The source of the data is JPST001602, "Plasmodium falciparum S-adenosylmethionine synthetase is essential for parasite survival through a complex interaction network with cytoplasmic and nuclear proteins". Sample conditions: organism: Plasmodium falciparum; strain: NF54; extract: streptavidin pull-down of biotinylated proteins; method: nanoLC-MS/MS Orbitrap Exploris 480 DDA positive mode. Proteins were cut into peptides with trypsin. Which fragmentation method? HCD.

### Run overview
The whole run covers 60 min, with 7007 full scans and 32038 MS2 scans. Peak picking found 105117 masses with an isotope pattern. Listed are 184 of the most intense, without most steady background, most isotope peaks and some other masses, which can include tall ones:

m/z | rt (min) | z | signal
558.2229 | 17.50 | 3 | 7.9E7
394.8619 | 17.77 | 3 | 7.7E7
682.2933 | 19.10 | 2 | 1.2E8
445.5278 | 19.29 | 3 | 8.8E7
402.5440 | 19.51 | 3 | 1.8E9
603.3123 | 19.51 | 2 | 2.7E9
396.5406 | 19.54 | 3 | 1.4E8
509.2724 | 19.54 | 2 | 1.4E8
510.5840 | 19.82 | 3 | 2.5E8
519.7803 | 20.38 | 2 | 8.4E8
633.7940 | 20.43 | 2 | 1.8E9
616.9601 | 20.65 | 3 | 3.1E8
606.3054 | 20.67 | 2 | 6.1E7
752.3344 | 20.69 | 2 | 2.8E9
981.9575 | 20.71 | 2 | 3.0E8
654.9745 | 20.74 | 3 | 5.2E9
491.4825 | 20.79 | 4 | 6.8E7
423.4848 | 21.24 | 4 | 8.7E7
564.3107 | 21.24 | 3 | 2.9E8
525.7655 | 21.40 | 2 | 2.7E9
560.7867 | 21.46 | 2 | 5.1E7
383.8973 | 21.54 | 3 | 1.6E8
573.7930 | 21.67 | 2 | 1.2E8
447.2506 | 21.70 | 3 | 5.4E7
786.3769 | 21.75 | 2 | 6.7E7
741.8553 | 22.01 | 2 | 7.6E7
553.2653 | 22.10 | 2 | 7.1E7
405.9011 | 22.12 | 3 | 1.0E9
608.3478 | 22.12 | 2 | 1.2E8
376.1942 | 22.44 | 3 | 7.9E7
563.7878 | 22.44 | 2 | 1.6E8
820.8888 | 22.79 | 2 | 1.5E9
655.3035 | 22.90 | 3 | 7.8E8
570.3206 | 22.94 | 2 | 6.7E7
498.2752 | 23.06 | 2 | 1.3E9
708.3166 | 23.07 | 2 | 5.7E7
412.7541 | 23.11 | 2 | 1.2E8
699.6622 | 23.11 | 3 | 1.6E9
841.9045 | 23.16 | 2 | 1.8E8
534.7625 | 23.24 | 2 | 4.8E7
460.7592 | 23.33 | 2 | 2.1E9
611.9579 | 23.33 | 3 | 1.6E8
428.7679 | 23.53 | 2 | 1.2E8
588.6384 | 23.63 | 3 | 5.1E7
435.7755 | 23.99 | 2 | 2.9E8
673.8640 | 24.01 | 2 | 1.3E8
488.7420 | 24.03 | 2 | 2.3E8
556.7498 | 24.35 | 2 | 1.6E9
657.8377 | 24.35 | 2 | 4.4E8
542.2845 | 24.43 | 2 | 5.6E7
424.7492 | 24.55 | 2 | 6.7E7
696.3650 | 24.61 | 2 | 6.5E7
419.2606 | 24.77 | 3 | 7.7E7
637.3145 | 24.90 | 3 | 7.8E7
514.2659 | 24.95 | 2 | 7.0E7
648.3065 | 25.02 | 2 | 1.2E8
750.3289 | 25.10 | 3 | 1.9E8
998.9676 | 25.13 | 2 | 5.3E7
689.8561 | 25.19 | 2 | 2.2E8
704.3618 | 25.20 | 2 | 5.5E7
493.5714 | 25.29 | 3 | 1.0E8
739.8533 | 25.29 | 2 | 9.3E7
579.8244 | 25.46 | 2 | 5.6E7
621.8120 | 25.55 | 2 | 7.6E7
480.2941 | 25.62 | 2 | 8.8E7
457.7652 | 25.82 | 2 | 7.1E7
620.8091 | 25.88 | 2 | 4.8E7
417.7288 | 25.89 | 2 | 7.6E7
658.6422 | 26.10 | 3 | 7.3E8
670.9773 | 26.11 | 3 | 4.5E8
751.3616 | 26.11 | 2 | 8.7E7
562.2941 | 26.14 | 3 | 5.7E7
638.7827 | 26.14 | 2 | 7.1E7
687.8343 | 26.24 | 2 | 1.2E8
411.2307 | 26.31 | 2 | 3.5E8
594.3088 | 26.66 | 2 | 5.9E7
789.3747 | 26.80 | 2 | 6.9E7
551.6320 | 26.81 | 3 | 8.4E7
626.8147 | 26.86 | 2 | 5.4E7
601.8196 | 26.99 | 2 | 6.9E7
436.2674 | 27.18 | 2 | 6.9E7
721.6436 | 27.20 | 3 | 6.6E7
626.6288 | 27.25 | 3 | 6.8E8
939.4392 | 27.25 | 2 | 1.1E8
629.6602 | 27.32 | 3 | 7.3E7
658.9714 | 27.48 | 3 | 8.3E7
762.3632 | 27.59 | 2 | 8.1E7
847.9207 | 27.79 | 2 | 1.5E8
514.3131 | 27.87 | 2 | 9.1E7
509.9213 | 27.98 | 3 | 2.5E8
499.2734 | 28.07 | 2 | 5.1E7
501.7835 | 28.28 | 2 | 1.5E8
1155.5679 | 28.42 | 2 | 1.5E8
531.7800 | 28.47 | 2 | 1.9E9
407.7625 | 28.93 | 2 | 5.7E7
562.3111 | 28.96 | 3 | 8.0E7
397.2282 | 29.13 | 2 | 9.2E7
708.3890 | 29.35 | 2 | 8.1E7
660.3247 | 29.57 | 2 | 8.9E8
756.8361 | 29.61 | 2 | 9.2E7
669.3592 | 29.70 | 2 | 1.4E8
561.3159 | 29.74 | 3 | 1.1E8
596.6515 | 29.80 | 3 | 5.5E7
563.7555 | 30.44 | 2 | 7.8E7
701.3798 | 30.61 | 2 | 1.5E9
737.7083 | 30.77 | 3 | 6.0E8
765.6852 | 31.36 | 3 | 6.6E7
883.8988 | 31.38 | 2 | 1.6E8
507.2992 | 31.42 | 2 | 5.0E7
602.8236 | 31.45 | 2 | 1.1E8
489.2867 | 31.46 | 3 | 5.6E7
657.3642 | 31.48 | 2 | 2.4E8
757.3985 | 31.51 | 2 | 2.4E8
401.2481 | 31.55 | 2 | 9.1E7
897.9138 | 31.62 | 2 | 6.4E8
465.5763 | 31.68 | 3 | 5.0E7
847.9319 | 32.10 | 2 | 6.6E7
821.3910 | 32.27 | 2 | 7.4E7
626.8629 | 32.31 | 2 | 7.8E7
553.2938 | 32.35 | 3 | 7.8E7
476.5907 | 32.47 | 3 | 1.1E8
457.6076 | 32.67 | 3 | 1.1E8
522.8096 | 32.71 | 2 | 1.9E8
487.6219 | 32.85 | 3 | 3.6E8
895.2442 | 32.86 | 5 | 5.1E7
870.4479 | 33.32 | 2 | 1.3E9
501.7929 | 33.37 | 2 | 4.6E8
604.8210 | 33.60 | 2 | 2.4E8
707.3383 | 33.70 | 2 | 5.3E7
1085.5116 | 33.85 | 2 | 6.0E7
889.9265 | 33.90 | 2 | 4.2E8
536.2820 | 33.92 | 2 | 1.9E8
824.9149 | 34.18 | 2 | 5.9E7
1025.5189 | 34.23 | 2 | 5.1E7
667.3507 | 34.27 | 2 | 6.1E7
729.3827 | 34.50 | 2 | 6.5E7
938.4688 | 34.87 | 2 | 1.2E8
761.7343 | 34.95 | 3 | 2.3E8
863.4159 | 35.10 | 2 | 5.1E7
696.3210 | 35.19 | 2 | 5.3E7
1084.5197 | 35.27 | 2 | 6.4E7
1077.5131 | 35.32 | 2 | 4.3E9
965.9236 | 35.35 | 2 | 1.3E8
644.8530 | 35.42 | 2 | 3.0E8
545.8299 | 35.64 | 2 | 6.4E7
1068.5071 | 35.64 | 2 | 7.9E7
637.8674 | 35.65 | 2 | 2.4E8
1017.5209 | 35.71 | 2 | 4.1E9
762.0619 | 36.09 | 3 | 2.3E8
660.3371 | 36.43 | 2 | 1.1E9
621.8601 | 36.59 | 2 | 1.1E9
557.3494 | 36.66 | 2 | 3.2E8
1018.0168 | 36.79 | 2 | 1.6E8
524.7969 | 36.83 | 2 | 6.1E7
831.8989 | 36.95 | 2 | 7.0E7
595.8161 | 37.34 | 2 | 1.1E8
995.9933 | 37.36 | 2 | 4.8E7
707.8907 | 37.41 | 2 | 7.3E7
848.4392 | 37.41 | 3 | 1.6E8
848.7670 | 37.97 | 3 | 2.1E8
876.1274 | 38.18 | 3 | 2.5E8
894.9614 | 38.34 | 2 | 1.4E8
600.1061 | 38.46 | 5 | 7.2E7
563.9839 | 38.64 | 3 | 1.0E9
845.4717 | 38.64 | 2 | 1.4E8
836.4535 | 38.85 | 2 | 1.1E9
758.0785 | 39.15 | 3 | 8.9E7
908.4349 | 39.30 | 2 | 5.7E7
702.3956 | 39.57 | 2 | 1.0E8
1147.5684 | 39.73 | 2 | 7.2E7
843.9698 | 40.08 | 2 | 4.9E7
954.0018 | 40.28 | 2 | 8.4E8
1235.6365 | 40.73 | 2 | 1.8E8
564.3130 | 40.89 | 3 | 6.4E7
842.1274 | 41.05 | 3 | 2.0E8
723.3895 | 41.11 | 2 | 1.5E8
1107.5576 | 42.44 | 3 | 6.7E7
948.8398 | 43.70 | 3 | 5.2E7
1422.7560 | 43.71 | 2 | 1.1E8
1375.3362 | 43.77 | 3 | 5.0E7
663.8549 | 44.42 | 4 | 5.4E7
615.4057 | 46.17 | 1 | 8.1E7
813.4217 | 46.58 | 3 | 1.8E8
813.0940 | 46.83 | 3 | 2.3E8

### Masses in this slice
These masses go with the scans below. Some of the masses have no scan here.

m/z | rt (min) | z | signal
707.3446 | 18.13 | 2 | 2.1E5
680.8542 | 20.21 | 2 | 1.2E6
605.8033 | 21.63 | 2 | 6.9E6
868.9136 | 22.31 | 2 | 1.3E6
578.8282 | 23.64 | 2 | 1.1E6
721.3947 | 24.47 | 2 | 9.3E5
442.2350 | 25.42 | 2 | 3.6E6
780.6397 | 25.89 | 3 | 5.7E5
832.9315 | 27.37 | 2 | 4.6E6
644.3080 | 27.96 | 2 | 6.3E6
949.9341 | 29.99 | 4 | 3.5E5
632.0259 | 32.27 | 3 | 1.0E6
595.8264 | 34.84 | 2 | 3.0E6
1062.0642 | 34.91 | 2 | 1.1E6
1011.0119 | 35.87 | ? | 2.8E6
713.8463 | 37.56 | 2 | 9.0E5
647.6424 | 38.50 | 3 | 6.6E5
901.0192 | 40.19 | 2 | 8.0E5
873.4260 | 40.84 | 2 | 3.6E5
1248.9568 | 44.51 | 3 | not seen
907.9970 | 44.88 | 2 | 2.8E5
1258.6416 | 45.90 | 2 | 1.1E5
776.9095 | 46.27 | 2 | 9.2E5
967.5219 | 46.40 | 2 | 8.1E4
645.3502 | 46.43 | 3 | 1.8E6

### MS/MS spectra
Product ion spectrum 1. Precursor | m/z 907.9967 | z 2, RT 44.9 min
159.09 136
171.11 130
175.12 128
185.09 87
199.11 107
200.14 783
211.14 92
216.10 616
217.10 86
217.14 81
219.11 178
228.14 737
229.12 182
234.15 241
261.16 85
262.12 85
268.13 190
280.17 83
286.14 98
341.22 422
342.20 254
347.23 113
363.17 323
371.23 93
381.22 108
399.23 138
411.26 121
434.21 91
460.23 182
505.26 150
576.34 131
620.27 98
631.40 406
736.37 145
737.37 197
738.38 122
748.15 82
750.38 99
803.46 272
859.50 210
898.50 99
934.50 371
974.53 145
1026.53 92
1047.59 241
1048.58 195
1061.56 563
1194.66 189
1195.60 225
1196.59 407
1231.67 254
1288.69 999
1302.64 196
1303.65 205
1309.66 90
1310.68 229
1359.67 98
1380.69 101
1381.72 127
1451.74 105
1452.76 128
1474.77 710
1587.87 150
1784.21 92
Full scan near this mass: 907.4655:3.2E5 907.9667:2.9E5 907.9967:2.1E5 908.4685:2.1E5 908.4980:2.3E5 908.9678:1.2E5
Putative peptide: NILWGGISDEVPFIVR [confident, 99%]
Interpreted peaks:
159.09 136 imm W
171.11 130 internal GI
175.12 128 y1+
185.09 87 unassigned
199.11 107 unassigned
200.14 783 a2+
211.14 92 unassigned
216.10 616 unassigned
217.10 86 unassigned
217.14 81 unassigned
219.11 178 unassigned
228.14 737 b2+
229.12 182 internal EV
234.15 241 unassigned
261.16 85 internal FI
262.12 85 unassigned
268.13 190 unassigned
280.17 83 unassigned
286.14 98 unassigned
341.22 422 b3+
342.20 254 unassigned
347.23 113 unassigned
363.17 323 unassigned
371.23 93 unassigned
381.22 108 unassigned
399.23 138 unassigned
411.26 121 unassigned
434.21 91 unassigned
460.23 182 unassigned
505.26 150 unassigned
576.34 131 unassigned
620.27 98 unassigned
631.40 406 y5+
736.37 145 unassigned
737.37 197 unassigned
738.38 122 unassigned
748.15 82 unassigned
750.38 99 unassigned
803.46 272 unassigned
859.50 210 y7+
898.50 99 unassigned
934.50 371 unassigned
974.53 145 y8+
1026.53 92 unassigned
1047.59 241 unassigned
1048.58 195 unassigned
1061.56 563 y9+
1194.66 189 unassigned
1195.60 225 unassigned
1196.59 407 unassigned
1231.67 254 y11+
1288.69 999 y12+
1302.64 196 unassigned
1303.65 205 unassigned
1309.66 90 unassigned
1310.68 229 unassigned
1359.67 98 unassigned
1380.69 101 unassigned
1381.72 127 unassigned
1451.74 105 unassigned
1452.76 128 unassigned
1474.77 710 y13+
1587.87 150 y14+
1784.21 92 unassigned
Looks chimeric with: TPSLIFEYINNIDFK (2+), giving b2+ 199.11, b3+ 286.14, b4+ 399.23, y6+ 750.38, y8+ 1026.53, y10+ 1302.64

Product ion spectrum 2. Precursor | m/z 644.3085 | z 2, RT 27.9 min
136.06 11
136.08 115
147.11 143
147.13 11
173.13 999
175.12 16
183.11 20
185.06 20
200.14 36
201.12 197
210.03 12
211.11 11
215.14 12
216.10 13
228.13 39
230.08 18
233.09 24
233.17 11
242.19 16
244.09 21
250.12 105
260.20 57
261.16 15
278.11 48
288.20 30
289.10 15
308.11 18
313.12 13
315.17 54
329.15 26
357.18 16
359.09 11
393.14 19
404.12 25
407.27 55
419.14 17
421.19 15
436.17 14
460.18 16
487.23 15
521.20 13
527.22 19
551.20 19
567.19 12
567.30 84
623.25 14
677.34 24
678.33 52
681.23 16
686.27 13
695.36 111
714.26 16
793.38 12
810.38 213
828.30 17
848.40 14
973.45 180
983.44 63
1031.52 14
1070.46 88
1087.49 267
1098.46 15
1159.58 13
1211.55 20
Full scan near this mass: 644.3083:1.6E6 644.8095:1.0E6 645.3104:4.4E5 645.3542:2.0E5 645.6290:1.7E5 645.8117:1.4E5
Putative peptide: SLNYDQC[Carbamidomethyl]FLK [confident, 99%]
Interpreted peaks:
136.06 11 unassigned
136.08 115 imm Y
147.11 143 y1+
147.13 11 unassigned
173.13 999 a2+
175.12 16 unassigned
183.11 20 b2-H2O+
185.06 20 unassigned
200.14 36 internal LN-CO
201.12 197 b2+
210.03 12 unassigned
211.11 11 unassigned
215.14 12 unassigned
216.10 13 internal DQ-CO
228.13 39 internal LN
230.08 18 unassigned
233.09 24 unassigned
233.17 11 unassigned
242.19 16 y2-H2O+
244.09 21 internal DQ
250.12 105 internal NY-CO
260.20 57 y2+
261.16 15 unassigned
278.11 48 internal NY
288.20 30 unassigned
289.10 15 internal QC[Carbamidomethyl]
308.11 18 internal C[Carbamidomethyl]F
313.12 13 unassigned
315.17 54 b3+
329.15 26 unassigned
357.18 16 unassigned
359.09 11 unassigned
393.14 19 internal NYD
404.12 25 internal DQC[Carbamidomethyl]
407.27 55 y3+
419.14 17 unassigned
421.19 15 internal C[Carbamidomethyl]FL
436.17 14 internal QC[Carbamidomethyl]F
460.18 16 unassigned
487.23 15 y7++
521.20 13 internal NYDQ
527.22 19 unassigned
551.20 19 internal DQC[Carbamidomethyl]F
567.19 12 internal YDQC[Carbamidomethyl]
567.30 84 y4+
623.25 14 unassigned
677.34 24 unassigned
678.33 52 y5-NH3+
681.23 16 unassigned
686.27 13 unassigned
695.36 111 y5+
714.26 16 unassigned
793.38 12 unassigned
810.38 213 y6+
828.30 17 unassigned
848.40 14 unassigned
973.45 180 y7+
983.44 63 unassigned
1031.52 14 unassigned
1070.46 88 y8-NH3+
1087.49 267 y8+
1098.46 15 unassigned
1159.58 13 unassigned
1211.55 20 unassigned

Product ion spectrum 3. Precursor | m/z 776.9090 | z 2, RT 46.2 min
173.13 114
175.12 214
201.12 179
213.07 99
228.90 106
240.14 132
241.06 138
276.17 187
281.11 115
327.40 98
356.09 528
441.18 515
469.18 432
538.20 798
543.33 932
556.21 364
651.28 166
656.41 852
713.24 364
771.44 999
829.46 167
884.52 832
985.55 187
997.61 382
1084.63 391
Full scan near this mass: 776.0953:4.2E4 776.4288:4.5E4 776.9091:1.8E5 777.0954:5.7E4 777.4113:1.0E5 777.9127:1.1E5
Putative peptide: C[Pyro-carbamidomethyl]PDLSLIDLPGITR [likely, 75%]
Interpreted peaks:
173.13 114 internal LS-CO
175.12 214 y1+
201.12 179 internal LS
213.07 99 a2+
228.90 106 unassigned
240.14 132 unassigned
241.06 138 b2+
276.17 187 y2+
281.11 115 unassigned
327.40 98 unassigned
356.09 528 b3+
441.18 515 a4+
469.18 432 b4+
538.20 798 b5-H2O+
543.33 932 y5+
556.21 364 b5+
651.28 166 b6-H2O+
656.41 852 y6+
713.24 364 unassigned
771.44 999 y7+
829.46 167 unassigned
884.52 832 y8+
985.55 187 unassigned
997.61 382 y9+
1084.63 391 y10+

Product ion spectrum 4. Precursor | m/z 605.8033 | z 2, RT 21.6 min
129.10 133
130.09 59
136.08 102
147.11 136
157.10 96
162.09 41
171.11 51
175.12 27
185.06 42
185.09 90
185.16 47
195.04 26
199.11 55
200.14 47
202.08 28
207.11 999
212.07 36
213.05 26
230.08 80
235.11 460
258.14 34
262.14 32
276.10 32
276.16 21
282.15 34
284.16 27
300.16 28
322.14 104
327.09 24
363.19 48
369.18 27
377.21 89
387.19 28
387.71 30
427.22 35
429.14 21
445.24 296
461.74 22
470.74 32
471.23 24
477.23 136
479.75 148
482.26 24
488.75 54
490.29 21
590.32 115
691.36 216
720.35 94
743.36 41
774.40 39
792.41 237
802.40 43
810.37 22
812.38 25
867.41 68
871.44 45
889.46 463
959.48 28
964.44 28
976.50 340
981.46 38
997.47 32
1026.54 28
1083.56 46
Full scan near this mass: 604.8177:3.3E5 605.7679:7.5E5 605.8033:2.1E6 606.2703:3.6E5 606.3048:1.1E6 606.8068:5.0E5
Putative peptide: SFSPTTINTDK [confident, 99%]
Interpreted peaks:
129.10 133 y1-H2O+
130.09 59 y1-NH3+
136.08 102 unassigned
147.11 136 y1+
157.10 96 internal SP-CO
162.09 41 unassigned
171.11 51 internal PT-CO
175.12 27 unassigned
185.06 42 unassigned
185.09 90 internal SP
185.16 47 unassigned
195.04 26 unassigned
199.11 55 internal PT
200.14 47 unassigned
202.08 28 unassigned
207.11 999 a2+
212.07 36 unassigned
213.05 26 unassigned
230.08 80 unassigned
235.11 460 b2+
258.14 34 unassigned
262.14 32 y2+
276.10 32 unassigned
276.16 21 unassigned
282.15 34 internal PTT-H2O
284.16 27 unassigned
300.16 28 internal PTT
322.14 104 b3+
327.09 24 unassigned
363.19 48 y3+
369.18 27 unassigned
377.21 89 unassigned
387.19 28 internal SPTT
387.71 30 y7-H2O++
427.22 35 unassigned
429.14 21 unassigned
445.24 296 y8++
461.74 22 unassigned
470.74 32 unassigned
471.23 24 unassigned
477.23 136 y4+
479.75 148 y9-H2O++
482.26 24 unassigned
488.75 54 y9++
490.29 21 unassigned
590.32 115 y5+
691.36 216 y6+
720.35 94 unassigned
743.36 41 unassigned
774.40 39 y7-H2O+
792.41 237 y7+
802.40 43 unassigned
810.37 22 unassigned
812.38 25 unassigned
867.41 68 unassigned
871.44 45 unassigned
889.46 463 y8+
959.48 28 unassigned
964.44 28 unassigned
976.50 340 y9+
981.46 38 unassigned
997.47 32 unassigned
1026.54 28 unassigned
1083.56 46 unassigned
Looks chimeric with: DNNFDDITEK (2+), giving b2+ 230.08, y2+ 276.16, y3+ 377.21, y4+ 490.29, y6+ 720.35, y7+ 867.41, y8+ 981.46

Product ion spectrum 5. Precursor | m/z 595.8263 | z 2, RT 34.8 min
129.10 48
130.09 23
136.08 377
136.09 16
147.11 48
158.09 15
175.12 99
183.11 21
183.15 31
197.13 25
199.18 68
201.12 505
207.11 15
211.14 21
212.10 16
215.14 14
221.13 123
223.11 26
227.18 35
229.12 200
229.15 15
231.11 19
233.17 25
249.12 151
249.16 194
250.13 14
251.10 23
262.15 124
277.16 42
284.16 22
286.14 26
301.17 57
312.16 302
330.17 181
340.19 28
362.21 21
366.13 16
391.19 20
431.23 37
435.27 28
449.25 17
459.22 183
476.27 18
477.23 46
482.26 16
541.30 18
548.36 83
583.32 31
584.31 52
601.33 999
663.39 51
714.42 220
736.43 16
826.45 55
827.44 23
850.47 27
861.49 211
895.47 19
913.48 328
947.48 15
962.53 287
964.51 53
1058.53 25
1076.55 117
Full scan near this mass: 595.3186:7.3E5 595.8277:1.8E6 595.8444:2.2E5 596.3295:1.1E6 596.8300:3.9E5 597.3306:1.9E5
Putative peptide: DITFIPIESR [confident, 99%]
Interpreted peaks:
129.10 48 unassigned
130.09 23 unassigned
136.08 377 unassigned
136.09 16 unassigned
147.11 48 unassigned
158.09 15 y1-NH3+
175.12 99 y1+
183.11 21 unassigned
183.15 31 internal IP-CO
197.13 25 internal IT-H2O
199.18 68 unassigned
201.12 505 a2+
207.11 15 unassigned
211.14 21 internal IP
212.10 16 unassigned
215.14 14 internal IT
221.13 123 internal TF-CO
223.11 26 unassigned
227.18 35 unassigned
229.12 200 b2+
229.15 15 unassigned
231.11 19 internal TF-H2O
233.17 25 unassigned
249.12 151 internal TF
249.16 194 unassigned
250.13 14 unassigned
251.10 23 unassigned
262.15 124 y2+
277.16 42 unassigned
284.16 22 unassigned
286.14 26 unassigned
301.17 57 y5++
312.16 302 b3-H2O+
330.17 181 b3+
340.19 28 internal PIE
362.21 21 internal ITF
366.13 16 unassigned
391.19 20 y3+
431.23 37 unassigned
435.27 28 unassigned
449.25 17 unassigned
459.22 183 b4-H2O+
476.27 18 unassigned
477.23 46 b4+
482.26 16 unassigned
541.30 18 unassigned
548.36 83 unassigned
583.32 31 y5-H2O+
584.31 52 y5-NH3+
601.33 999 y5+
663.39 51 unassigned
714.42 220 y6+
736.43 16 unassigned
826.45 55 unassigned
827.44 23 unassigned
850.47 27 unassigned
861.49 211 y7+
895.47 19 unassigned
913.48 328 unassigned
947.48 15 unassigned
962.53 287 y8+
964.51 53 unassigned
1058.53 25 unassigned
1076.55 117 unassigned

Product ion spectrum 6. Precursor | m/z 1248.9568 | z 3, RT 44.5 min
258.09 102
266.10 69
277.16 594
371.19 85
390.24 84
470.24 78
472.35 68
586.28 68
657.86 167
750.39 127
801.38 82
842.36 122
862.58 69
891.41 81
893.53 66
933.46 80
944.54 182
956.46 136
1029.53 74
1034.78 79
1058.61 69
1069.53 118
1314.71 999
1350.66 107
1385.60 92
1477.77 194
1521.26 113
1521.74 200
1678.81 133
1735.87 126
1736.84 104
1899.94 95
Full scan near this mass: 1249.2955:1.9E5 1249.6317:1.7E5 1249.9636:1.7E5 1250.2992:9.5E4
Putative peptide: LYISNLDNISDDILKEYEEYPC[Carbamidomethyl]INTQELIVK [probable, 90%]
Interpreted peaks:
258.09 102 internal PC[Carbamidomethyl]
266.10 69 unassigned
277.16 594 b2+
371.19 85 unassigned
390.24 84 b3+
470.24 78 unassigned
472.35 68 y4+
586.28 68 unassigned
657.86 167 y11++
750.39 127 unassigned
801.38 82 unassigned
842.36 122 unassigned
862.58 69 unassigned
891.41 81 unassigned
893.53 66 unassigned
933.46 80 b8+
944.54 182 y8+
956.46 136 unassigned
1029.53 74 b9-NH3+
1034.78 79 unassigned
1058.61 69 unassigned
1069.53 118 y17-H2O++
1314.71 999 y11+
1350.66 107 unassigned
1385.60 92 unassigned
1477.77 194 y12+
1521.26 113 unassigned
1521.74 200 unassigned
1678.81 133 unassigned
1735.87 126 y14+
1736.84 104 unassigned
1899.94 95 unassigned

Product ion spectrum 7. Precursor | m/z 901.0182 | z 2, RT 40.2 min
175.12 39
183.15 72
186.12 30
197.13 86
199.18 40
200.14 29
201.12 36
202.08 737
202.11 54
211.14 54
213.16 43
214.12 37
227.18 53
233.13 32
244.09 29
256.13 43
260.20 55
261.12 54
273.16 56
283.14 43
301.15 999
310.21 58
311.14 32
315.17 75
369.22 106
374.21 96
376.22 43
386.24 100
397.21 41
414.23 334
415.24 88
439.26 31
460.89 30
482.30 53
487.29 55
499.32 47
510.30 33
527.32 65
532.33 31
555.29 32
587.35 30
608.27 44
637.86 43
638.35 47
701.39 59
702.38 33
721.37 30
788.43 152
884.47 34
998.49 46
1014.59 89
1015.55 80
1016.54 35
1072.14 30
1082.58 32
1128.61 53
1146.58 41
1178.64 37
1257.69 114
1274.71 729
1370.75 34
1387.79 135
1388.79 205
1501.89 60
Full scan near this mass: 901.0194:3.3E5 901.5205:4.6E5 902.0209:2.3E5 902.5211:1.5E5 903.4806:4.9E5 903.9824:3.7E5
Putative peptide: SNVILPYLLSNNNVIK [confident, 99%]
Interpreted peaks:
175.12 39 unassigned
183.15 72 internal LP-CO
186.12 30 internal NV-CO
197.13 86 unassigned
199.18 40 internal IL-CO
200.14 29 unassigned
201.12 36 internal LS
202.08 737 b2+
202.11 54 unassigned
211.14 54 internal LP
213.16 43 internal VI
214.12 37 internal NV
227.18 53 internal IL
233.13 32 internal PY-CO
244.09 29 unassigned
256.13 43 unassigned
260.20 55 y2+
261.12 54 internal PY
273.16 56 a3+
283.14 43 b3-H2O+
301.15 999 b3+
310.21 58 unassigned
311.14 32 unassigned
315.17 75 internal LSN
369.22 106 unassigned
374.21 96 internal LPY
376.22 43 unassigned
386.24 100 a4+
397.21 41 b4-NH3+
414.23 334 b4+
415.24 88 unassigned
439.26 31 unassigned
460.89 30 unassigned
482.30 53 unassigned
487.29 55 internal ILPY
499.32 47 a5+
510.30 33 b5-NH3+
527.32 65 b5+
532.33 31 unassigned
555.29 32 unassigned
587.35 30 y5+
608.27 44 unassigned
637.86 43 y11++
638.35 47 unassigned
701.39 59 y6+
702.38 33 unassigned
721.37 30 unassigned
788.43 152 y7+
884.47 34 y8-NH3+
998.49 46 unassigned
1014.59 89 y9+
1015.55 80 unassigned
1016.54 35 unassigned
1072.14 30 unassigned
1082.58 32 unassigned
1128.61 53 unassigned
1146.58 41 unassigned
1178.64 37 unassigned
1257.69 114 y11-NH3+
1274.71 729 y11+
1370.75 34 y12-NH3+
1387.79 135 y12+
1388.79 205 y12+ isotope
1501.89 60 unassigned

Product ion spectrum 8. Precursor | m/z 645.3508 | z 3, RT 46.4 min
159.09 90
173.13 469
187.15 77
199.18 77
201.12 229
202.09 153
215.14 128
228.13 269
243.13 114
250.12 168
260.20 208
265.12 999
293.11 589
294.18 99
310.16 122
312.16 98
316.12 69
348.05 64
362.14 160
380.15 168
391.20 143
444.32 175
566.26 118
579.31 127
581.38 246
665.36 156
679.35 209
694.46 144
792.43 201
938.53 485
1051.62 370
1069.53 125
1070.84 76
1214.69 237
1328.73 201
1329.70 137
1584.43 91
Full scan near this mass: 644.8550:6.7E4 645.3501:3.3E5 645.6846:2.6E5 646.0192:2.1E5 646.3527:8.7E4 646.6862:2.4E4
Putative peptide: YESILNYIDEIHAILK [confident, 99%]
Interpreted peaks:
159.09 90 unassigned
173.13 469 internal SI-CO
187.15 77 y3++
199.18 77 unassigned
201.12 229 internal SI
202.09 153 unassigned
215.14 128 internal EI-CO
228.13 269 internal LN
243.13 114 internal EI
250.12 168 unassigned
260.20 208 y2+
265.12 999 a2+
293.11 589 b2+
294.18 99 unassigned
310.16 122 unassigned
312.16 98 unassigned
316.12 69 unassigned
348.05 64 unassigned
362.14 160 b3-H2O+
380.15 168 b3+
391.20 143 internal LNY
444.32 175 y4+
566.26 118 unassigned
579.31 127 unassigned
581.38 246 y5+
665.36 156 unassigned
679.35 209 unassigned
694.46 144 y6+
792.43 201 unassigned
938.53 485 y8+
1051.62 370 y9+
1069.53 125 unassigned
1070.84 76 unassigned
1214.69 237 y10+
1328.73 201 y11+
1329.70 137 unassigned
1584.43 91 unassigned

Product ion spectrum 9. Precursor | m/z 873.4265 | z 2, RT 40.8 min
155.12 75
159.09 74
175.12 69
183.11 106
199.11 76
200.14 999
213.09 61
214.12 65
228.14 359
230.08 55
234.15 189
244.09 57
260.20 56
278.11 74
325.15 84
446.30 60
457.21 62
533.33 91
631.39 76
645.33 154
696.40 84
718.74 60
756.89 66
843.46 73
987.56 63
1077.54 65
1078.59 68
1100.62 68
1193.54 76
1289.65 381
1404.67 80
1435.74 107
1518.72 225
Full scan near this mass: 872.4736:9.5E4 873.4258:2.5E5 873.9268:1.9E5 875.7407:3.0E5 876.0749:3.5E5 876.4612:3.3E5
Putative peptide: NINDPDSFFYSLVSK [confident, 99%]
Interpreted peaks:
155.12 75 unassigned
159.09 74 unassigned
175.12 69 unassigned
183.11 106 unassigned
199.11 76 unassigned
200.14 999 a2+
213.09 61 internal DP
214.12 65 unassigned
228.14 359 b2+
230.08 55 internal ND
234.15 189 y2+
244.09 57 unassigned
260.20 56 unassigned
278.11 74 unassigned
325.15 84 b3-NH3+
446.30 60 y4+
457.21 62 b4+
533.33 91 y5+
631.39 76 unassigned
645.33 154 y11++
696.40 84 y6+
718.74 60 unassigned
756.89 66 unassigned
843.46 73 y7+
987.56 63 unassigned
1077.54 65 unassigned
1078.59 68 unassigned
1100.62 68 unassigned
1193.54 76 unassigned
1289.65 381 y11+
1404.67 80 y12+
1435.74 107 unassigned
1518.72 225 y13+

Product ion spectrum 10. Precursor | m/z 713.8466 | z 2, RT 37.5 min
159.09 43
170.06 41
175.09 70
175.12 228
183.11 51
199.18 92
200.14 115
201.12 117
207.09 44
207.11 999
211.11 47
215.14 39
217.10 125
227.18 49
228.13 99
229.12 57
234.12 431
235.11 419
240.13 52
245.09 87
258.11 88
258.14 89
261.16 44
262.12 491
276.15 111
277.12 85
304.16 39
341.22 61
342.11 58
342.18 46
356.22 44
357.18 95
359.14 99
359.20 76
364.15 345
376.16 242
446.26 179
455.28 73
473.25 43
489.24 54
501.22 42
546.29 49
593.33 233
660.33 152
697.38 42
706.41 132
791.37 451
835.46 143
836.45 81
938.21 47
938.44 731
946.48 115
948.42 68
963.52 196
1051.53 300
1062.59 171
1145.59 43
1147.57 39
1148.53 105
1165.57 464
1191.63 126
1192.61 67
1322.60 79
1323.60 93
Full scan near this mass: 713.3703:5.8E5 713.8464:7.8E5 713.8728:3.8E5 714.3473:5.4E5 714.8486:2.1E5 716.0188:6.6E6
Putative peptide: NFNLFMNELER [confident, 99%]
Interpreted peaks:
159.09 43 unassigned
170.06 41 unassigned
175.09 70 unassigned
175.12 228 y1+
183.11 51 unassigned
199.18 92 unassigned
200.14 115 internal NL-CO
201.12 117 unassigned
207.09 44 unassigned
207.11 999 unassigned
211.11 47 unassigned
215.14 39 unassigned
217.10 125 unassigned
227.18 49 unassigned
228.13 99 internal NL
229.12 57 unassigned
234.12 431 a2+
235.11 419 unassigned
240.13 52 unassigned
245.09 87 b2-NH3+
258.11 88 unassigned
258.14 89 unassigned
261.16 44 internal LF
262.12 491 b2+
276.15 111 unassigned
277.12 85 unassigned
304.16 39 y2+
341.22 61 unassigned
342.11 58 unassigned
342.18 46 unassigned
356.22 44 unassigned
357.18 95 internal NEL
359.14 99 b3-NH3+
359.20 76 unassigned
364.15 345 unassigned
376.16 242 b3+
446.26 179 unassigned
455.28 73 unassigned
473.25 43 unassigned
489.24 54 b4+
501.22 42 unassigned
546.29 49 y4+
593.33 233 unassigned
660.33 152 y5+
697.38 42 unassigned
706.41 132 unassigned
791.37 451 y6+
835.46 143 unassigned
836.45 81 unassigned
938.21 47 unassigned
938.44 731 y7+
946.48 115 unassigned
948.42 68 unassigned
963.52 196 unassigned
1051.53 300 y8+
1062.59 171 unassigned
1145.59 43 unassigned
1147.57 39 unassigned
1148.53 105 y9-NH3+
1165.57 464 y9+
1191.63 126 unassigned
1192.61 67 unassigned
1322.60 79 unassigned
1323.60 93 unassigned
Looks chimeric with: SFEVQEIFGIEK (2+), giving b2+ 235.11, y2+ 276.15, b3+ 364.15, y4+ 446.26, y5+ 593.33, y6+ 706.41, y7+ 835.46, y8+ 963.52, y9+ 1062.59, y10+ 1191.63

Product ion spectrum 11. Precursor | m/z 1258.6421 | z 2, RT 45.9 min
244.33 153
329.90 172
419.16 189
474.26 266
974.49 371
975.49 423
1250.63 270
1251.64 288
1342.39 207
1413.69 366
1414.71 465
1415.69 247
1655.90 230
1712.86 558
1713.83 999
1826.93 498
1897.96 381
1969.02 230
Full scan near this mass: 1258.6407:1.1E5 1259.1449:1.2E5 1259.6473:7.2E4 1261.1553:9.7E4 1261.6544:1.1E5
Putative peptide: NSYALAALGEIYYLGNESIGIER [probable, 90%]
Interpreted peaks:
244.33 153 unassigned
329.90 172 unassigned
419.16 189 b4-NH3+
474.26 266 y4+
974.49 371 y9+
975.49 423 y18-H2O++
1250.63 270 y11+
1251.64 288 y11+ isotope
1342.39 207 unassigned
1413.69 366 y12+
1414.71 465 unassigned
1415.69 247 unassigned
1655.90 230 unassigned
1712.86 558 y15+
1713.83 999 b16+
1826.93 498 unassigned
1897.96 381 unassigned
1969.02 230 unassigned

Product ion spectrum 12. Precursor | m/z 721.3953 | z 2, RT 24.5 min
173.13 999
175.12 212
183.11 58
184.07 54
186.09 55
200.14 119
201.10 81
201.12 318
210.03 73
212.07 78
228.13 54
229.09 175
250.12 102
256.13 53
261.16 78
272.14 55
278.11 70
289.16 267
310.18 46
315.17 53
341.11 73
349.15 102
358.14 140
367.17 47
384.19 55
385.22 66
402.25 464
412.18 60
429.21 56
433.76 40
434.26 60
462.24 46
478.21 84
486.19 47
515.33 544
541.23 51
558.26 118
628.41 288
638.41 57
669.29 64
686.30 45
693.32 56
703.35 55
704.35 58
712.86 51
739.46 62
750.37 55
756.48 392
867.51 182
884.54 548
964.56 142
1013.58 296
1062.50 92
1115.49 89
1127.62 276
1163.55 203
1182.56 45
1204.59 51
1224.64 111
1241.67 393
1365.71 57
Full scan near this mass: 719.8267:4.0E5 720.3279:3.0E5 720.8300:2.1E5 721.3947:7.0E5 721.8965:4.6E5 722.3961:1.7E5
Putative peptide: SINNEQQIILNR [confident, 99%]
Interpreted peaks:
173.13 999 a2+
175.12 212 y1+
183.11 58 b2-H2O+
184.07 54 unassigned
186.09 55 unassigned
200.14 119 internal IN-CO
201.10 81 internal NN-CO
201.12 318 b2+
210.03 73 unassigned
212.07 78 unassigned
228.13 54 internal IN
229.09 175 internal NN
250.12 102 unassigned
256.13 53 unassigned
261.16 78 unassigned
272.14 55 y2-NH3+
278.11 70 unassigned
289.16 267 y2+
310.18 46 unassigned
315.17 53 b3+
341.11 73 unassigned
349.15 102 unassigned
358.14 140 internal NNE
367.17 47 unassigned
384.19 55 unassigned
385.22 66 y3-NH3+
402.25 464 y3+
412.18 60 b4-NH3+
429.21 56 b4+
433.76 40 unassigned
434.26 60 y7-NH3++
462.24 46 unassigned
478.21 84 unassigned
486.19 47 internal NNEQ
515.33 544 y4+
541.23 51 b5-NH3+
558.26 118 b5+
628.41 288 y5+
638.41 57 unassigned
669.29 64 b6-NH3+
686.30 45 b6+
693.32 56 unassigned
703.35 55 unassigned
704.35 58 unassigned
712.86 51 unassigned
739.46 62 y6-NH3+
750.37 55 unassigned
756.48 392 y6+
867.51 182 y7-NH3+
884.54 548 y7+
964.56 142 unassigned
1013.58 296 y8+
1062.50 92 unassigned
1115.49 89 unassigned
1127.62 276 y9+
1163.55 203 unassigned
1182.56 45 unassigned
1204.59 51 unassigned
1224.64 111 y10-NH3+
1241.67 393 y10+
1365.71 57 unassigned

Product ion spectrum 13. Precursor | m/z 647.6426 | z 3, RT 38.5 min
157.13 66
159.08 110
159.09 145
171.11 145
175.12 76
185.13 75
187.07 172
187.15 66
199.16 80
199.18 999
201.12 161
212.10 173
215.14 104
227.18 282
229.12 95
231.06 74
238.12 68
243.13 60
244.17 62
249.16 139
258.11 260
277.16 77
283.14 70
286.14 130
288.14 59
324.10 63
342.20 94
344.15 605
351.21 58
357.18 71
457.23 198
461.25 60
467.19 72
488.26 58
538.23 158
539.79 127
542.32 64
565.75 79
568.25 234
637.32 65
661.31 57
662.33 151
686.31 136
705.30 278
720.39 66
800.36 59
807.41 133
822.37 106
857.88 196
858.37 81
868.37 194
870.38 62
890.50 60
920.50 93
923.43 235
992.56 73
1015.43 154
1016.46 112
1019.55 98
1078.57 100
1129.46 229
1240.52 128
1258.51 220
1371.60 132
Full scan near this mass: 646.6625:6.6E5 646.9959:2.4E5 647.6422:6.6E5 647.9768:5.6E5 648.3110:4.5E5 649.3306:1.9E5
Putative peptide: LLDDLLENFYHSC[Carbamidomethyl]SSK [confident, 99%]
Interpreted peaks:
157.13 66 unassigned
159.08 110 unassigned
159.09 145 unassigned
171.11 145 unassigned
175.12 76 unassigned
185.13 75 unassigned
187.07 172 unassigned
187.15 66 unassigned
199.16 80 unassigned
199.18 999 a2+
201.12 161 internal LD-CO
212.10 173 unassigned
215.14 104 internal LE-CO
227.18 282 b2+
229.12 95 internal LD
231.06 74 internal DD
238.12 68 unassigned
243.13 60 internal LE
244.17 62 unassigned
249.16 139 unassigned
258.11 260 unassigned
277.16 77 unassigned
283.14 70 unassigned
286.14 130 unassigned
288.14 59 unassigned
324.10 63 unassigned
342.20 94 b3+
344.15 605 y6-H2O++
351.21 58 unassigned
357.18 71 internal LEN
457.23 198 b4+
461.25 60 unassigned
467.19 72 unassigned
488.26 58 unassigned
538.23 158 unassigned
539.79 127 unassigned
542.32 64 unassigned
565.75 79 unassigned
568.25 234 y5+
637.32 65 unassigned
661.31 57 unassigned
662.33 151 unassigned
686.31 136 y11++
705.30 278 y6+
720.39 66 unassigned
800.36 59 y13++
807.41 133 unassigned
822.37 106 unassigned
857.88 196 y14++
858.37 81 unassigned
868.37 194 y7+
870.38 62 unassigned
890.50 60 unassigned
920.50 93 unassigned
923.43 235 unassigned
992.56 73 unassigned
1015.43 154 y8+
1016.46 112 unassigned
1019.55 98 unassigned
1078.57 100 unassigned
1129.46 229 y9+
1240.52 128 y10-H2O+
1258.51 220 y10+
1371.60 132 y11+

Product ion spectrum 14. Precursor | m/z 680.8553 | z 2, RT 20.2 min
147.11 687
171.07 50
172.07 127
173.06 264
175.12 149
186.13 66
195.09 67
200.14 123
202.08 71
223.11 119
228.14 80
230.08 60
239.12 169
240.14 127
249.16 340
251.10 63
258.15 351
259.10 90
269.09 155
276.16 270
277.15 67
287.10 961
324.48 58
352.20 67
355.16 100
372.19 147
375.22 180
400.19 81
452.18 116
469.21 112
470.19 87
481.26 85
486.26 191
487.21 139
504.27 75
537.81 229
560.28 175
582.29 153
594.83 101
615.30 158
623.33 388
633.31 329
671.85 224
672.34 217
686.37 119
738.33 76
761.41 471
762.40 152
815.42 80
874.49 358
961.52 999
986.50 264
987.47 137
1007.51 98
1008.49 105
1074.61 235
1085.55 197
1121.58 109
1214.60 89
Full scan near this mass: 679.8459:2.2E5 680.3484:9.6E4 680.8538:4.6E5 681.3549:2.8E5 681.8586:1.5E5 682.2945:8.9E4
Putative peptide: DGNLSIKEEVEK [confident, 99%]
Interpreted peaks:
147.11 687 y1+
171.07 50 unassigned
172.07 127 internal GN
173.06 264 b2+
175.12 149 unassigned
186.13 66 unassigned
195.09 67 unassigned
200.14 123 internal NL-CO
202.08 71 unassigned
223.11 119 unassigned
228.14 80 internal NL
230.08 60 unassigned
239.12 169 unassigned
240.14 127 unassigned
249.16 340 unassigned
251.10 63 unassigned
258.15 351 y2-H2O+
259.10 90 a3+
269.09 155 b3-H2O+
276.16 270 y2+
277.15 67 unassigned
287.10 961 b3+
324.48 58 unassigned
352.20 67 unassigned
355.16 100 unassigned
372.19 147 a4+
375.22 180 y3+
400.19 81 b4+
452.18 116 unassigned
469.21 112 b5-H2O+
470.19 87 b5-NH3+
481.26 85 y8++
486.26 191 y4-H2O+
487.21 139 b5+
504.27 75 y4+
537.81 229 y9++
560.28 175 unassigned
582.29 153 b6-H2O+
594.83 101 y10++
615.30 158 y5-H2O+
623.33 388 y11++
633.31 329 y5+
671.85 224 prec-H2O++
672.34 217 prec-NH3++
686.37 119 unassigned
738.33 76 unassigned
761.41 471 y6+
762.40 152 unassigned
815.42 80 unassigned
874.49 358 y7+
961.52 999 y8+
986.50 264 unassigned
987.47 137 unassigned
1007.51 98 unassigned
1008.49 105 unassigned
1074.61 235 y9+
1085.55 197 b10+
1121.58 109 unassigned
1214.60 89 b11+

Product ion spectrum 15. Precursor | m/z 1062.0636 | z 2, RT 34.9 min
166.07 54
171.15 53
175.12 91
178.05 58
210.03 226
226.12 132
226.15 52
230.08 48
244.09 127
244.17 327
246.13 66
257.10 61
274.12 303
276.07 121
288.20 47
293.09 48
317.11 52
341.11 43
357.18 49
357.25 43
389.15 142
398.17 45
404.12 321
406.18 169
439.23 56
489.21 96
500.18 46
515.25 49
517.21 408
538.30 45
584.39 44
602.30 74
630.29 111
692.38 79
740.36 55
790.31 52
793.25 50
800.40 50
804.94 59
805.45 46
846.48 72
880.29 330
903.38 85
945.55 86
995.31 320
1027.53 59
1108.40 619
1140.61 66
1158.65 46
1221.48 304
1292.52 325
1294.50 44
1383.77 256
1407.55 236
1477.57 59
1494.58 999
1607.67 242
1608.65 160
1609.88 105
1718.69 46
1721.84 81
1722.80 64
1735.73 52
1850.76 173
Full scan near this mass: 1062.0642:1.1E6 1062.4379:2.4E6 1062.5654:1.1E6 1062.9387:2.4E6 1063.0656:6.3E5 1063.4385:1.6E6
Putative peptide: unknown
A peptide near this m/z would explain some peaks: VVNNSPQPQNVVFDVQIPK (2+), giving y2+ 244.17, y3+ 357.25, y7+ 846.48, y8+ 945.55, y10+ 1158.65, y12+ 1383.77

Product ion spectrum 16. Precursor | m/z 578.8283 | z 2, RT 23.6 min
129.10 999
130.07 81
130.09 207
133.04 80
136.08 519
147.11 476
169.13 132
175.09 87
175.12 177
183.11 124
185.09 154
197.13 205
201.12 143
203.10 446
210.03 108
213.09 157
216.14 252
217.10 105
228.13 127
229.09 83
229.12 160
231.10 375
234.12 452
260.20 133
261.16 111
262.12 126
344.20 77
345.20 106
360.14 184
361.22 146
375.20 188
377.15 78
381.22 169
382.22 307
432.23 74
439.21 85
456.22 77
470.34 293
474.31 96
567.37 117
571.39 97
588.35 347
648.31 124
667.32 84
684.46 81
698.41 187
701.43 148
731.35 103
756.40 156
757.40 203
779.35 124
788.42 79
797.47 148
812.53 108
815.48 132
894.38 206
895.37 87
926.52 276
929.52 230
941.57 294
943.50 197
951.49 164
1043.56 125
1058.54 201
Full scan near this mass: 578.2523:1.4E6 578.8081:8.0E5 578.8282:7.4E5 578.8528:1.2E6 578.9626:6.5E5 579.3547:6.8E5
Putative peptide: INNNINISVR [confident, 99%]
Interpreted peaks:
129.10 999 unassigned
130.07 81 unassigned
130.09 207 unassigned
133.04 80 unassigned
136.08 519 unassigned
147.11 476 unassigned
169.13 132 unassigned
175.09 87 unassigned
175.12 177 y1+
183.11 124 unassigned
185.09 154 unassigned
197.13 205 unassigned
201.12 143 unassigned
203.10 446 unassigned
210.03 108 unassigned
213.09 157 unassigned
216.14 252 unassigned
217.10 105 unassigned
228.13 127 b2+
229.09 83 unassigned
229.12 160 unassigned
231.10 375 unassigned
234.12 452 unassigned
260.20 133 unassigned
261.16 111 unassigned
262.12 126 unassigned
344.20 77 y3-NH3+
345.20 106 unassigned
360.14 184 unassigned
361.22 146 y3+
375.20 188 unassigned
377.15 78 unassigned
381.22 169 unassigned
382.22 307 unassigned
432.23 74 unassigned
439.21 85 unassigned
456.22 77 b4+
470.34 293 unassigned
474.31 96 y4+
567.37 117 unassigned
571.39 97 unassigned
588.35 347 y5+
648.31 124 unassigned
667.32 84 unassigned
684.46 81 unassigned
698.41 187 unassigned
701.43 148 y6+
731.35 103 unassigned
756.40 156 unassigned
757.40 203 unassigned
779.35 124 unassigned
788.42 79 unassigned
797.47 148 y7-H2O+
812.53 108 unassigned
815.48 132 y7+
894.38 206 unassigned
895.37 87 unassigned
926.52 276 unassigned
929.52 230 y8+
941.57 294 unassigned
943.50 197 unassigned
951.49 164 unassigned
1043.56 125 y9+
1058.54 201 unassigned
Looks chimeric with: NFDMC[Carbamidomethyl]INNK (2+), giving y1+ 147.11, y2+ 261.16, b2+ 262.12, y3+ 375.20, b3+ 377.15, y6+ 779.35, y7+ 894.38

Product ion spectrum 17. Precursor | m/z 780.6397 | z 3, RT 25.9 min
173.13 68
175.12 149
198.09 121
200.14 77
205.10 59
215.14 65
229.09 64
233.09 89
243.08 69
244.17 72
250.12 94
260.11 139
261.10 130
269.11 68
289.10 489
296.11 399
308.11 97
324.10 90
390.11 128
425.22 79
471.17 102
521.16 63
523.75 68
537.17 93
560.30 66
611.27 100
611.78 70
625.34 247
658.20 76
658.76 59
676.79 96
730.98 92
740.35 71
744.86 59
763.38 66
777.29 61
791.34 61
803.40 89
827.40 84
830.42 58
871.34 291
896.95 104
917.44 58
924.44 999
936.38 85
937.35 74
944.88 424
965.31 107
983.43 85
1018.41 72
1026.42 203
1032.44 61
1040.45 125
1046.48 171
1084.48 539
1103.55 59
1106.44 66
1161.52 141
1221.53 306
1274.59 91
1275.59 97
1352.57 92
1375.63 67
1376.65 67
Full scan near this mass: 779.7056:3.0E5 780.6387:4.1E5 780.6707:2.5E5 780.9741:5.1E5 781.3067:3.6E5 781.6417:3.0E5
Putative peptide: GAC[Carbamidomethyl]YFC[Carbamidomethyl]NDMHC[Carbamidomethyl]PSDSLSYR [confident, 99%]
Interpreted peaks:
173.13 68 unassigned
175.12 149 y1+
198.09 121 unassigned
200.14 77 unassigned
205.10 59 unassigned
215.14 65 unassigned
229.09 64 unassigned
233.09 89 unassigned
243.08 69 unassigned
244.17 72 unassigned
250.12 94 unassigned
260.11 139 unassigned
261.10 130 a3+
269.11 68 internal MH
289.10 489 b3+
296.11 399 internal C[Carbamidomethyl]Y-CO
308.11 97 internal FC[Carbamidomethyl]
324.10 90 internal C[Carbamidomethyl]Y
390.11 128 internal C[Carbamidomethyl]ND
425.22 79 y3+
471.17 102 internal C[Carbamidomethyl]YF
521.16 63 unassigned
523.75 68 unassigned
537.17 93 internal FC[Carbamidomethyl]ND
560.30 66 unassigned
611.27 100 y10++
611.78 70 unassigned
625.34 247 y5+
658.20 76 unassigned
658.76 59 unassigned
676.79 96 y11++
730.98 92 unassigned
740.35 71 y6+
744.86 59 unassigned
763.38 66 unassigned
777.29 61 unassigned
791.34 61 y13++
803.40 89 unassigned
827.40 84 y7+
830.42 58 unassigned
871.34 291 y14++
896.95 104 unassigned
917.44 58 unassigned
924.44 999 y8+
936.38 85 y15-NH3++
937.35 74 unassigned
944.88 424 y15++
965.31 107 unassigned
983.43 85 unassigned
1018.41 72 unassigned
1026.42 203 y16++
1032.44 61 unassigned
1040.45 125 unassigned
1046.48 171 unassigned
1084.48 539 y9+
1103.55 59 unassigned
1106.44 66 y17++
1161.52 141 unassigned
1221.53 306 y10+
1274.59 91 unassigned
1275.59 97 unassigned
1352.57 92 y11+
1375.63 67 unassigned
1376.65 67 unassigned

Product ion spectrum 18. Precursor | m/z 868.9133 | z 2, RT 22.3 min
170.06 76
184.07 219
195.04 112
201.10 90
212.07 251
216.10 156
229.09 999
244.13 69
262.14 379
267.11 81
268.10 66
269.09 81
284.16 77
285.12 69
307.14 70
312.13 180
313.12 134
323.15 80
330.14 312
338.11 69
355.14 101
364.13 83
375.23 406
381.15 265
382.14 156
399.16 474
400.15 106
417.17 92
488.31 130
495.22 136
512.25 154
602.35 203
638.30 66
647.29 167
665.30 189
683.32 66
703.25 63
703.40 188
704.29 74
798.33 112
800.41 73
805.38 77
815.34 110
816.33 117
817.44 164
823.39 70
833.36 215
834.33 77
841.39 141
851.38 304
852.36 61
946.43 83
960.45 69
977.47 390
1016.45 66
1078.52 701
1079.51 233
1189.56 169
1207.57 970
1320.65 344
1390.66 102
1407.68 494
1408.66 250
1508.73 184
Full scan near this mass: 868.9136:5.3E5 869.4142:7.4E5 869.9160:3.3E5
Putative peptide: NNTSIETC[Carbamidomethyl]NTNIIDK [confident, 99%]
Interpreted peaks:
170.06 76 unassigned
184.07 219 unassigned
195.04 112 unassigned
201.10 90 a2+
212.07 251 b2-NH3+
216.10 156 internal NT
229.09 999 b2+
244.13 69 y2-H2O+
262.14 379 y2+
267.11 81 unassigned
268.10 66 unassigned
269.09 81 unassigned
284.16 77 unassigned
285.12 69 unassigned
307.14 70 unassigned
312.13 180 b3-H2O+
313.12 134 b3-NH3+
323.15 80 unassigned
330.14 312 b3+
338.11 69 unassigned
355.14 101 unassigned
364.13 83 unassigned
375.23 406 y3+
381.15 265 unassigned
382.14 156 unassigned
399.16 474 b4-H2O+
400.15 106 b4-NH3+
417.17 92 b4+
488.31 130 y4+
495.22 136 unassigned
512.25 154 b5-H2O+
602.35 203 y5+
638.30 66 unassigned
647.29 167 unassigned
665.30 189 unassigned
683.32 66 unassigned
703.25 63 unassigned
703.40 188 y6+
704.29 74 unassigned
798.33 112 unassigned
800.41 73 y7-NH3+
805.38 77 unassigned
815.34 110 unassigned
816.33 117 unassigned
817.44 164 y7+
823.39 70 unassigned
833.36 215 unassigned
834.33 77 unassigned
841.39 141 unassigned
851.38 304 unassigned
852.36 61 unassigned
946.43 83 unassigned
960.45 69 y8-NH3+
977.47 390 y8+
1016.45 66 unassigned
1078.52 701 y9+
1079.51 233 unassigned
1189.56 169 y10-H2O+
1207.57 970 y10+
1320.65 344 y11+
1390.66 102 y12-NH3+
1407.68 494 y12+
1408.66 250 unassigned
1508.73 184 y13+

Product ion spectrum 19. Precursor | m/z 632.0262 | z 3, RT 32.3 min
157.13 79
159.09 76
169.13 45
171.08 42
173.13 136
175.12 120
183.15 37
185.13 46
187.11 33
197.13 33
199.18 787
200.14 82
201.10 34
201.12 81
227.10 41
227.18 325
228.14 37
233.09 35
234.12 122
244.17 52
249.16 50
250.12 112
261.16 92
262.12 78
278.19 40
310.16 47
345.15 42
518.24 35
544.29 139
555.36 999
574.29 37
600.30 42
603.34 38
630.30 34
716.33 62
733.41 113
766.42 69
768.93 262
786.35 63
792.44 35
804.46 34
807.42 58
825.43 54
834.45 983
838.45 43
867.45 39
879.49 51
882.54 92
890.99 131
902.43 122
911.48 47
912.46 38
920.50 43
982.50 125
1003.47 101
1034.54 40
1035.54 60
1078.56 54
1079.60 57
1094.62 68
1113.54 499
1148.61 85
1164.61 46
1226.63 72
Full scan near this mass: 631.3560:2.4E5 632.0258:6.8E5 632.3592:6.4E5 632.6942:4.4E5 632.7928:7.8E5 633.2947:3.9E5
Putative peptide: IIMATNRPDVLDPALVR [confident, 99%]
Interpreted peaks:
157.13 79 internal AL-CO
159.09 76 unassigned
169.13 45 unassigned
171.08 42 unassigned
173.13 136 unassigned
175.12 120 y1+
183.15 37 unassigned
185.13 46 internal AL
187.11 33 unassigned
197.13 33 unassigned
199.18 787 a2+
200.14 82 unassigned
201.10 34 unassigned
201.12 81 unassigned
227.10 41 unassigned
227.18 325 b2+
228.14 37 unassigned
233.09 35 unassigned
234.12 122 unassigned
244.17 52 unassigned
249.16 50 unassigned
250.12 112 unassigned
261.16 92 unassigned
262.12 78 unassigned
278.19 40 y5++
310.16 47 unassigned
345.15 42 unassigned
518.24 35 unassigned
544.29 139 unassigned
555.36 999 y5+
574.29 37 unassigned
600.30 42 unassigned
603.34 38 unassigned
630.30 34 unassigned
716.33 62 unassigned
733.41 113 y13++
766.42 69 unassigned
768.93 262 y14++
786.35 63 unassigned
792.44 35 unassigned
804.46 34 unassigned
807.42 58 unassigned
825.43 54 unassigned
834.45 983 y15++
838.45 43 unassigned
867.45 39 unassigned
879.49 51 b8-H2O+
882.54 92 y8+
890.99 131 y16++
902.43 122 unassigned
911.48 47 unassigned
912.46 38 unassigned
920.50 43 unassigned
982.50 125 unassigned
1003.47 101 unassigned
1034.54 40 unassigned
1035.54 60 unassigned
1078.56 54 unassigned
1079.60 57 unassigned
1094.62 68 y10+
1113.54 499 unassigned
1148.61 85 unassigned
1164.61 46 unassigned
1226.63 72 unassigned

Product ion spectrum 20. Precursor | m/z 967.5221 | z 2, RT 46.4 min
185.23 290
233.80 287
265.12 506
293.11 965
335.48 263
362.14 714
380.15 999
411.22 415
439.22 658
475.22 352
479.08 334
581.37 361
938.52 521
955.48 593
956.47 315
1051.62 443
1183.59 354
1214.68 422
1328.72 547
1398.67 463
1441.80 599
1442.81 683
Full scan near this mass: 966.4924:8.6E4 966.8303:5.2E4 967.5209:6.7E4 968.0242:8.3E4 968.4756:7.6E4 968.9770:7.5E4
Same neutral mass as scan 8, in a different charge state and at about the same time. The peaks in common include that scan's b2+, b3+, y5+, y8+, y9+, y10+ and y11+.
Putative peptide: YESILNYIDEIHAILK [confident, 99%]
Interpreted peaks:
185.23 290 unassigned
233.80 287 unassigned
265.12 506 a2+
293.11 965 b2+
335.48 263 unassigned
362.14 714 b3-H2O+
380.15 999 b3+
411.22 415 unassigned
439.22 658 unassigned
475.22 352 b4-H2O+
479.08 334 unassigned
581.37 361 y5+
938.52 521 y8+
955.48 593 unassigned
956.47 315 unassigned
1051.62 443 y9+
1183.59 354 unassigned
1214.68 422 y10+
1328.72 547 y11+
1398.67 463 unassigned
1441.80 599 y12+
1442.81 683 y12+ isotope

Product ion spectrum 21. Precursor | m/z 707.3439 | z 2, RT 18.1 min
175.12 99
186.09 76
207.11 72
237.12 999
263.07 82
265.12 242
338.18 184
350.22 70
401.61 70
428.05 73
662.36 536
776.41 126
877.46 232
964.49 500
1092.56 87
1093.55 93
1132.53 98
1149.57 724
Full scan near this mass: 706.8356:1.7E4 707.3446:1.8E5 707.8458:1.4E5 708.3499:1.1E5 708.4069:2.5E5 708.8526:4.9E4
Putative peptide: TYGQSTNPQVYR [confident, 99%]
Interpreted peaks:
175.12 99 y1+
186.09 76 internal GQ
207.11 72 unassigned
237.12 999 a2+
263.07 82 unassigned
265.12 242 b2+
338.18 184 y2+
350.22 70 unassigned
401.61 70 unassigned
428.05 73 unassigned
662.36 536 y5+
776.41 126 y6+
877.46 232 y7+
964.49 500 y8+
1092.56 87 y9+
1093.55 93 unassigned
1132.53 98 y10-NH3+
1149.57 724 y10+

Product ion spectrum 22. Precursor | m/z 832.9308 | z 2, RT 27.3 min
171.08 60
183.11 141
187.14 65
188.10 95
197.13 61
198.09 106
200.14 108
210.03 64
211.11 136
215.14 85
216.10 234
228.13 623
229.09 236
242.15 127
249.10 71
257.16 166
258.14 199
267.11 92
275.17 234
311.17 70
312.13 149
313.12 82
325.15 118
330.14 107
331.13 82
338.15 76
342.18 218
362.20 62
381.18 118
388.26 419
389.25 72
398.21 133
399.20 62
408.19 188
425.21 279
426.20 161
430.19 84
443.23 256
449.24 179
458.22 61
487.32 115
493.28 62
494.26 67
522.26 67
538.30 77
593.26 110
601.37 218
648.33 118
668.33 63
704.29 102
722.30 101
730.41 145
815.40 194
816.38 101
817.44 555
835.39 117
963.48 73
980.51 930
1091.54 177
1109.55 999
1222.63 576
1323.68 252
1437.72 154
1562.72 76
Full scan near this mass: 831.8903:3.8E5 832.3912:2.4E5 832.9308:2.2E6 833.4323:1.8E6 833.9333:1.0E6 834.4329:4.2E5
Putative peptide: LNNTLEYSENVLQK [confident, 99%]
Interpreted peaks:
171.08 60 unassigned
183.11 141 unassigned
187.14 65 internal TL-CO
188.10 95 internal NT-CO
197.13 61 internal TL-H2O
198.09 106 internal NT-H2O
200.14 108 a2+
210.03 64 unassigned
211.11 136 b2-NH3+
215.14 85 internal TL
216.10 234 internal NT
228.13 623 b2+
229.09 236 internal NN
242.15 127 internal LQ
249.10 71 unassigned
257.16 166 y2-H2O+
258.14 199 y2-NH3+
267.11 92 unassigned
275.17 234 y2+
311.17 70 unassigned
312.13 149 unassigned
313.12 82 internal SEN-H2O
325.15 118 b3-NH3+
330.14 107 internal NNT
331.13 82 internal SEN
338.15 76 unassigned
342.18 218 b3+
362.20 62 unassigned
381.18 118 unassigned
388.26 419 y3+
389.25 72 unassigned
398.21 133 unassigned
399.20 62 unassigned
408.19 188 unassigned
425.21 279 b4-H2O+
426.20 161 b4-NH3+
430.19 84 internal SENV
443.23 256 b4+
449.24 179 unassigned
458.22 61 internal NTLE
487.32 115 y4+
493.28 62 unassigned
494.26 67 unassigned
522.26 67 unassigned
538.30 77 b5-H2O+
593.26 110 unassigned
601.37 218 y5+
648.33 118 unassigned
668.33 63 b6-NH3+
704.29 102 unassigned
722.30 101 unassigned
730.41 145 y6+
815.40 194 unassigned
816.38 101 unassigned
817.44 555 y7+
835.39 117 unassigned
963.48 73 y8-NH3+
980.51 930 y8+
1091.54 177 y9-H2O+
1109.55 999 y9+
1222.63 576 y10+
1323.68 252 y11+
1437.72 154 y12+
1562.72 76 unassigned

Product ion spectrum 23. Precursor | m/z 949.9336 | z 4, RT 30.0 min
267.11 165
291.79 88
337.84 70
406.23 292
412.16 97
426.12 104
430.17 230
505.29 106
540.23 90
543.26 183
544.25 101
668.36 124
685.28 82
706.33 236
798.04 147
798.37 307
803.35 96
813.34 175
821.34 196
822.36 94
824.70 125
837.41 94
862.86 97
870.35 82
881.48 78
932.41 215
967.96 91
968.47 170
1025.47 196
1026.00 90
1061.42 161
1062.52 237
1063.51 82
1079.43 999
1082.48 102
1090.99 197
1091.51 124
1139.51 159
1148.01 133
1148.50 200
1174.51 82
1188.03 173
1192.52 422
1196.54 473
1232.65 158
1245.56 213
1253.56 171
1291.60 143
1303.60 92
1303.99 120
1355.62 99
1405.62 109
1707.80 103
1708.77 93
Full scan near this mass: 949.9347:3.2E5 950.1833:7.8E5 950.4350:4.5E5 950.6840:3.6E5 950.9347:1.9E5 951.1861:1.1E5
Putative peptide: EHYIYDEEIVNPNMDNINTHTEEDNVYVSATK [confident, 99%]
Interpreted peaks:
267.11 165 b2+
291.79 88 unassigned
337.84 70 unassigned
406.23 292 y4+
412.16 97 b3-H2O+
426.12 104 unassigned
430.17 230 b3+
505.29 106 y5+
540.23 90 b8++
543.26 183 b4+
544.25 101 unassigned
668.36 124 y6+
685.28 82 unassigned
706.33 236 b5+
798.04 147 y21+++
798.37 307 y21+++ isotope
803.35 96 b6-H2O+
813.34 175 unassigned
821.34 196 b6+
822.36 94 unassigned
824.70 125 unassigned
837.41 94 unassigned
862.86 97 unassigned
870.35 82 unassigned
881.48 78 y8+
932.41 215 unassigned
967.96 91 y17++
968.47 170 unassigned
1025.47 196 y18++
1026.00 90 unassigned
1061.42 161 b8-H2O+
1062.52 237 unassigned
1063.51 82 unassigned
1079.43 999 b8+
1082.48 102 y19-NH3++
1090.99 197 y19++
1091.51 124 unassigned
1139.51 159 y20-NH3++
1148.01 133 y20++
1148.50 200 unassigned
1174.51 82 b9-H2O+
1188.03 173 y21-NH3++
1192.52 422 b9+
1196.54 473 y21++
1232.65 158 unassigned
1245.56 213 unassigned
1253.56 171 y22++
1291.60 143 b10+
1303.60 92 unassigned
1303.99 120 unassigned
1355.62 99 y12+
1405.62 109 b11+
1707.80 103 y15+
1708.77 93 unassigned

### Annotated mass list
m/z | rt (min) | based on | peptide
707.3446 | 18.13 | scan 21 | TYGQSTNPQVYR
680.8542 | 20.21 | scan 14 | DGNLSIKEEVEK
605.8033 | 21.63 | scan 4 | SFSPTTINTDK
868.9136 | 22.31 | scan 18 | NNTSIETC[Carbamidomethyl]NTNIIDK
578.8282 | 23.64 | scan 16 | INNNINISVR
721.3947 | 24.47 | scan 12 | SINNEQQIILNR
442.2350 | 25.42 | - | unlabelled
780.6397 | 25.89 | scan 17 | GAC[Carbamidomethyl]YFC[Carbamidomethyl]NDMHC[Carbamidomethyl]PSDSLSYR
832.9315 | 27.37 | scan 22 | LNNTLEYSENVLQK
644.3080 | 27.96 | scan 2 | SLNYDQC[Carbamidomethyl]FLK
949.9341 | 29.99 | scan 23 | EHYIYDEEIVNPNMDNINTHTEEDNVYVSATK
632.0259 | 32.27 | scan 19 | IIMATNRPDVLDPALVR
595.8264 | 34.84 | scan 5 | DITFIPIESR
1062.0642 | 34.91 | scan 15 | unlabelled
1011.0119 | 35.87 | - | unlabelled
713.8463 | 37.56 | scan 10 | NFNLFMNELER
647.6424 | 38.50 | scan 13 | LLDDLLENFYHSC[Carbamidomethyl]SSK
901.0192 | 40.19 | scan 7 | SNVILPYLLSNNNVIK
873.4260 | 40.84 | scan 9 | NINDPDSFFYSLVSK
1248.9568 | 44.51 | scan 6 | LYISNLDNISDDILKEYEEYPC[Carbamidomethyl]INTQELIVK
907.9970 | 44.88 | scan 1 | NILWGGISDEVPFIVR
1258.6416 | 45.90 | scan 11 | NSYALAALGEIYYLGNESIGIER
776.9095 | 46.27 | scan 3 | C[Pyro-carbamidomethyl]PDLSLIDLPGITR (uncertain)
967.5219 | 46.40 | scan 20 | YESILNYIDEIHAILK
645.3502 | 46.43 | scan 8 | YESILNYIDEIHAILK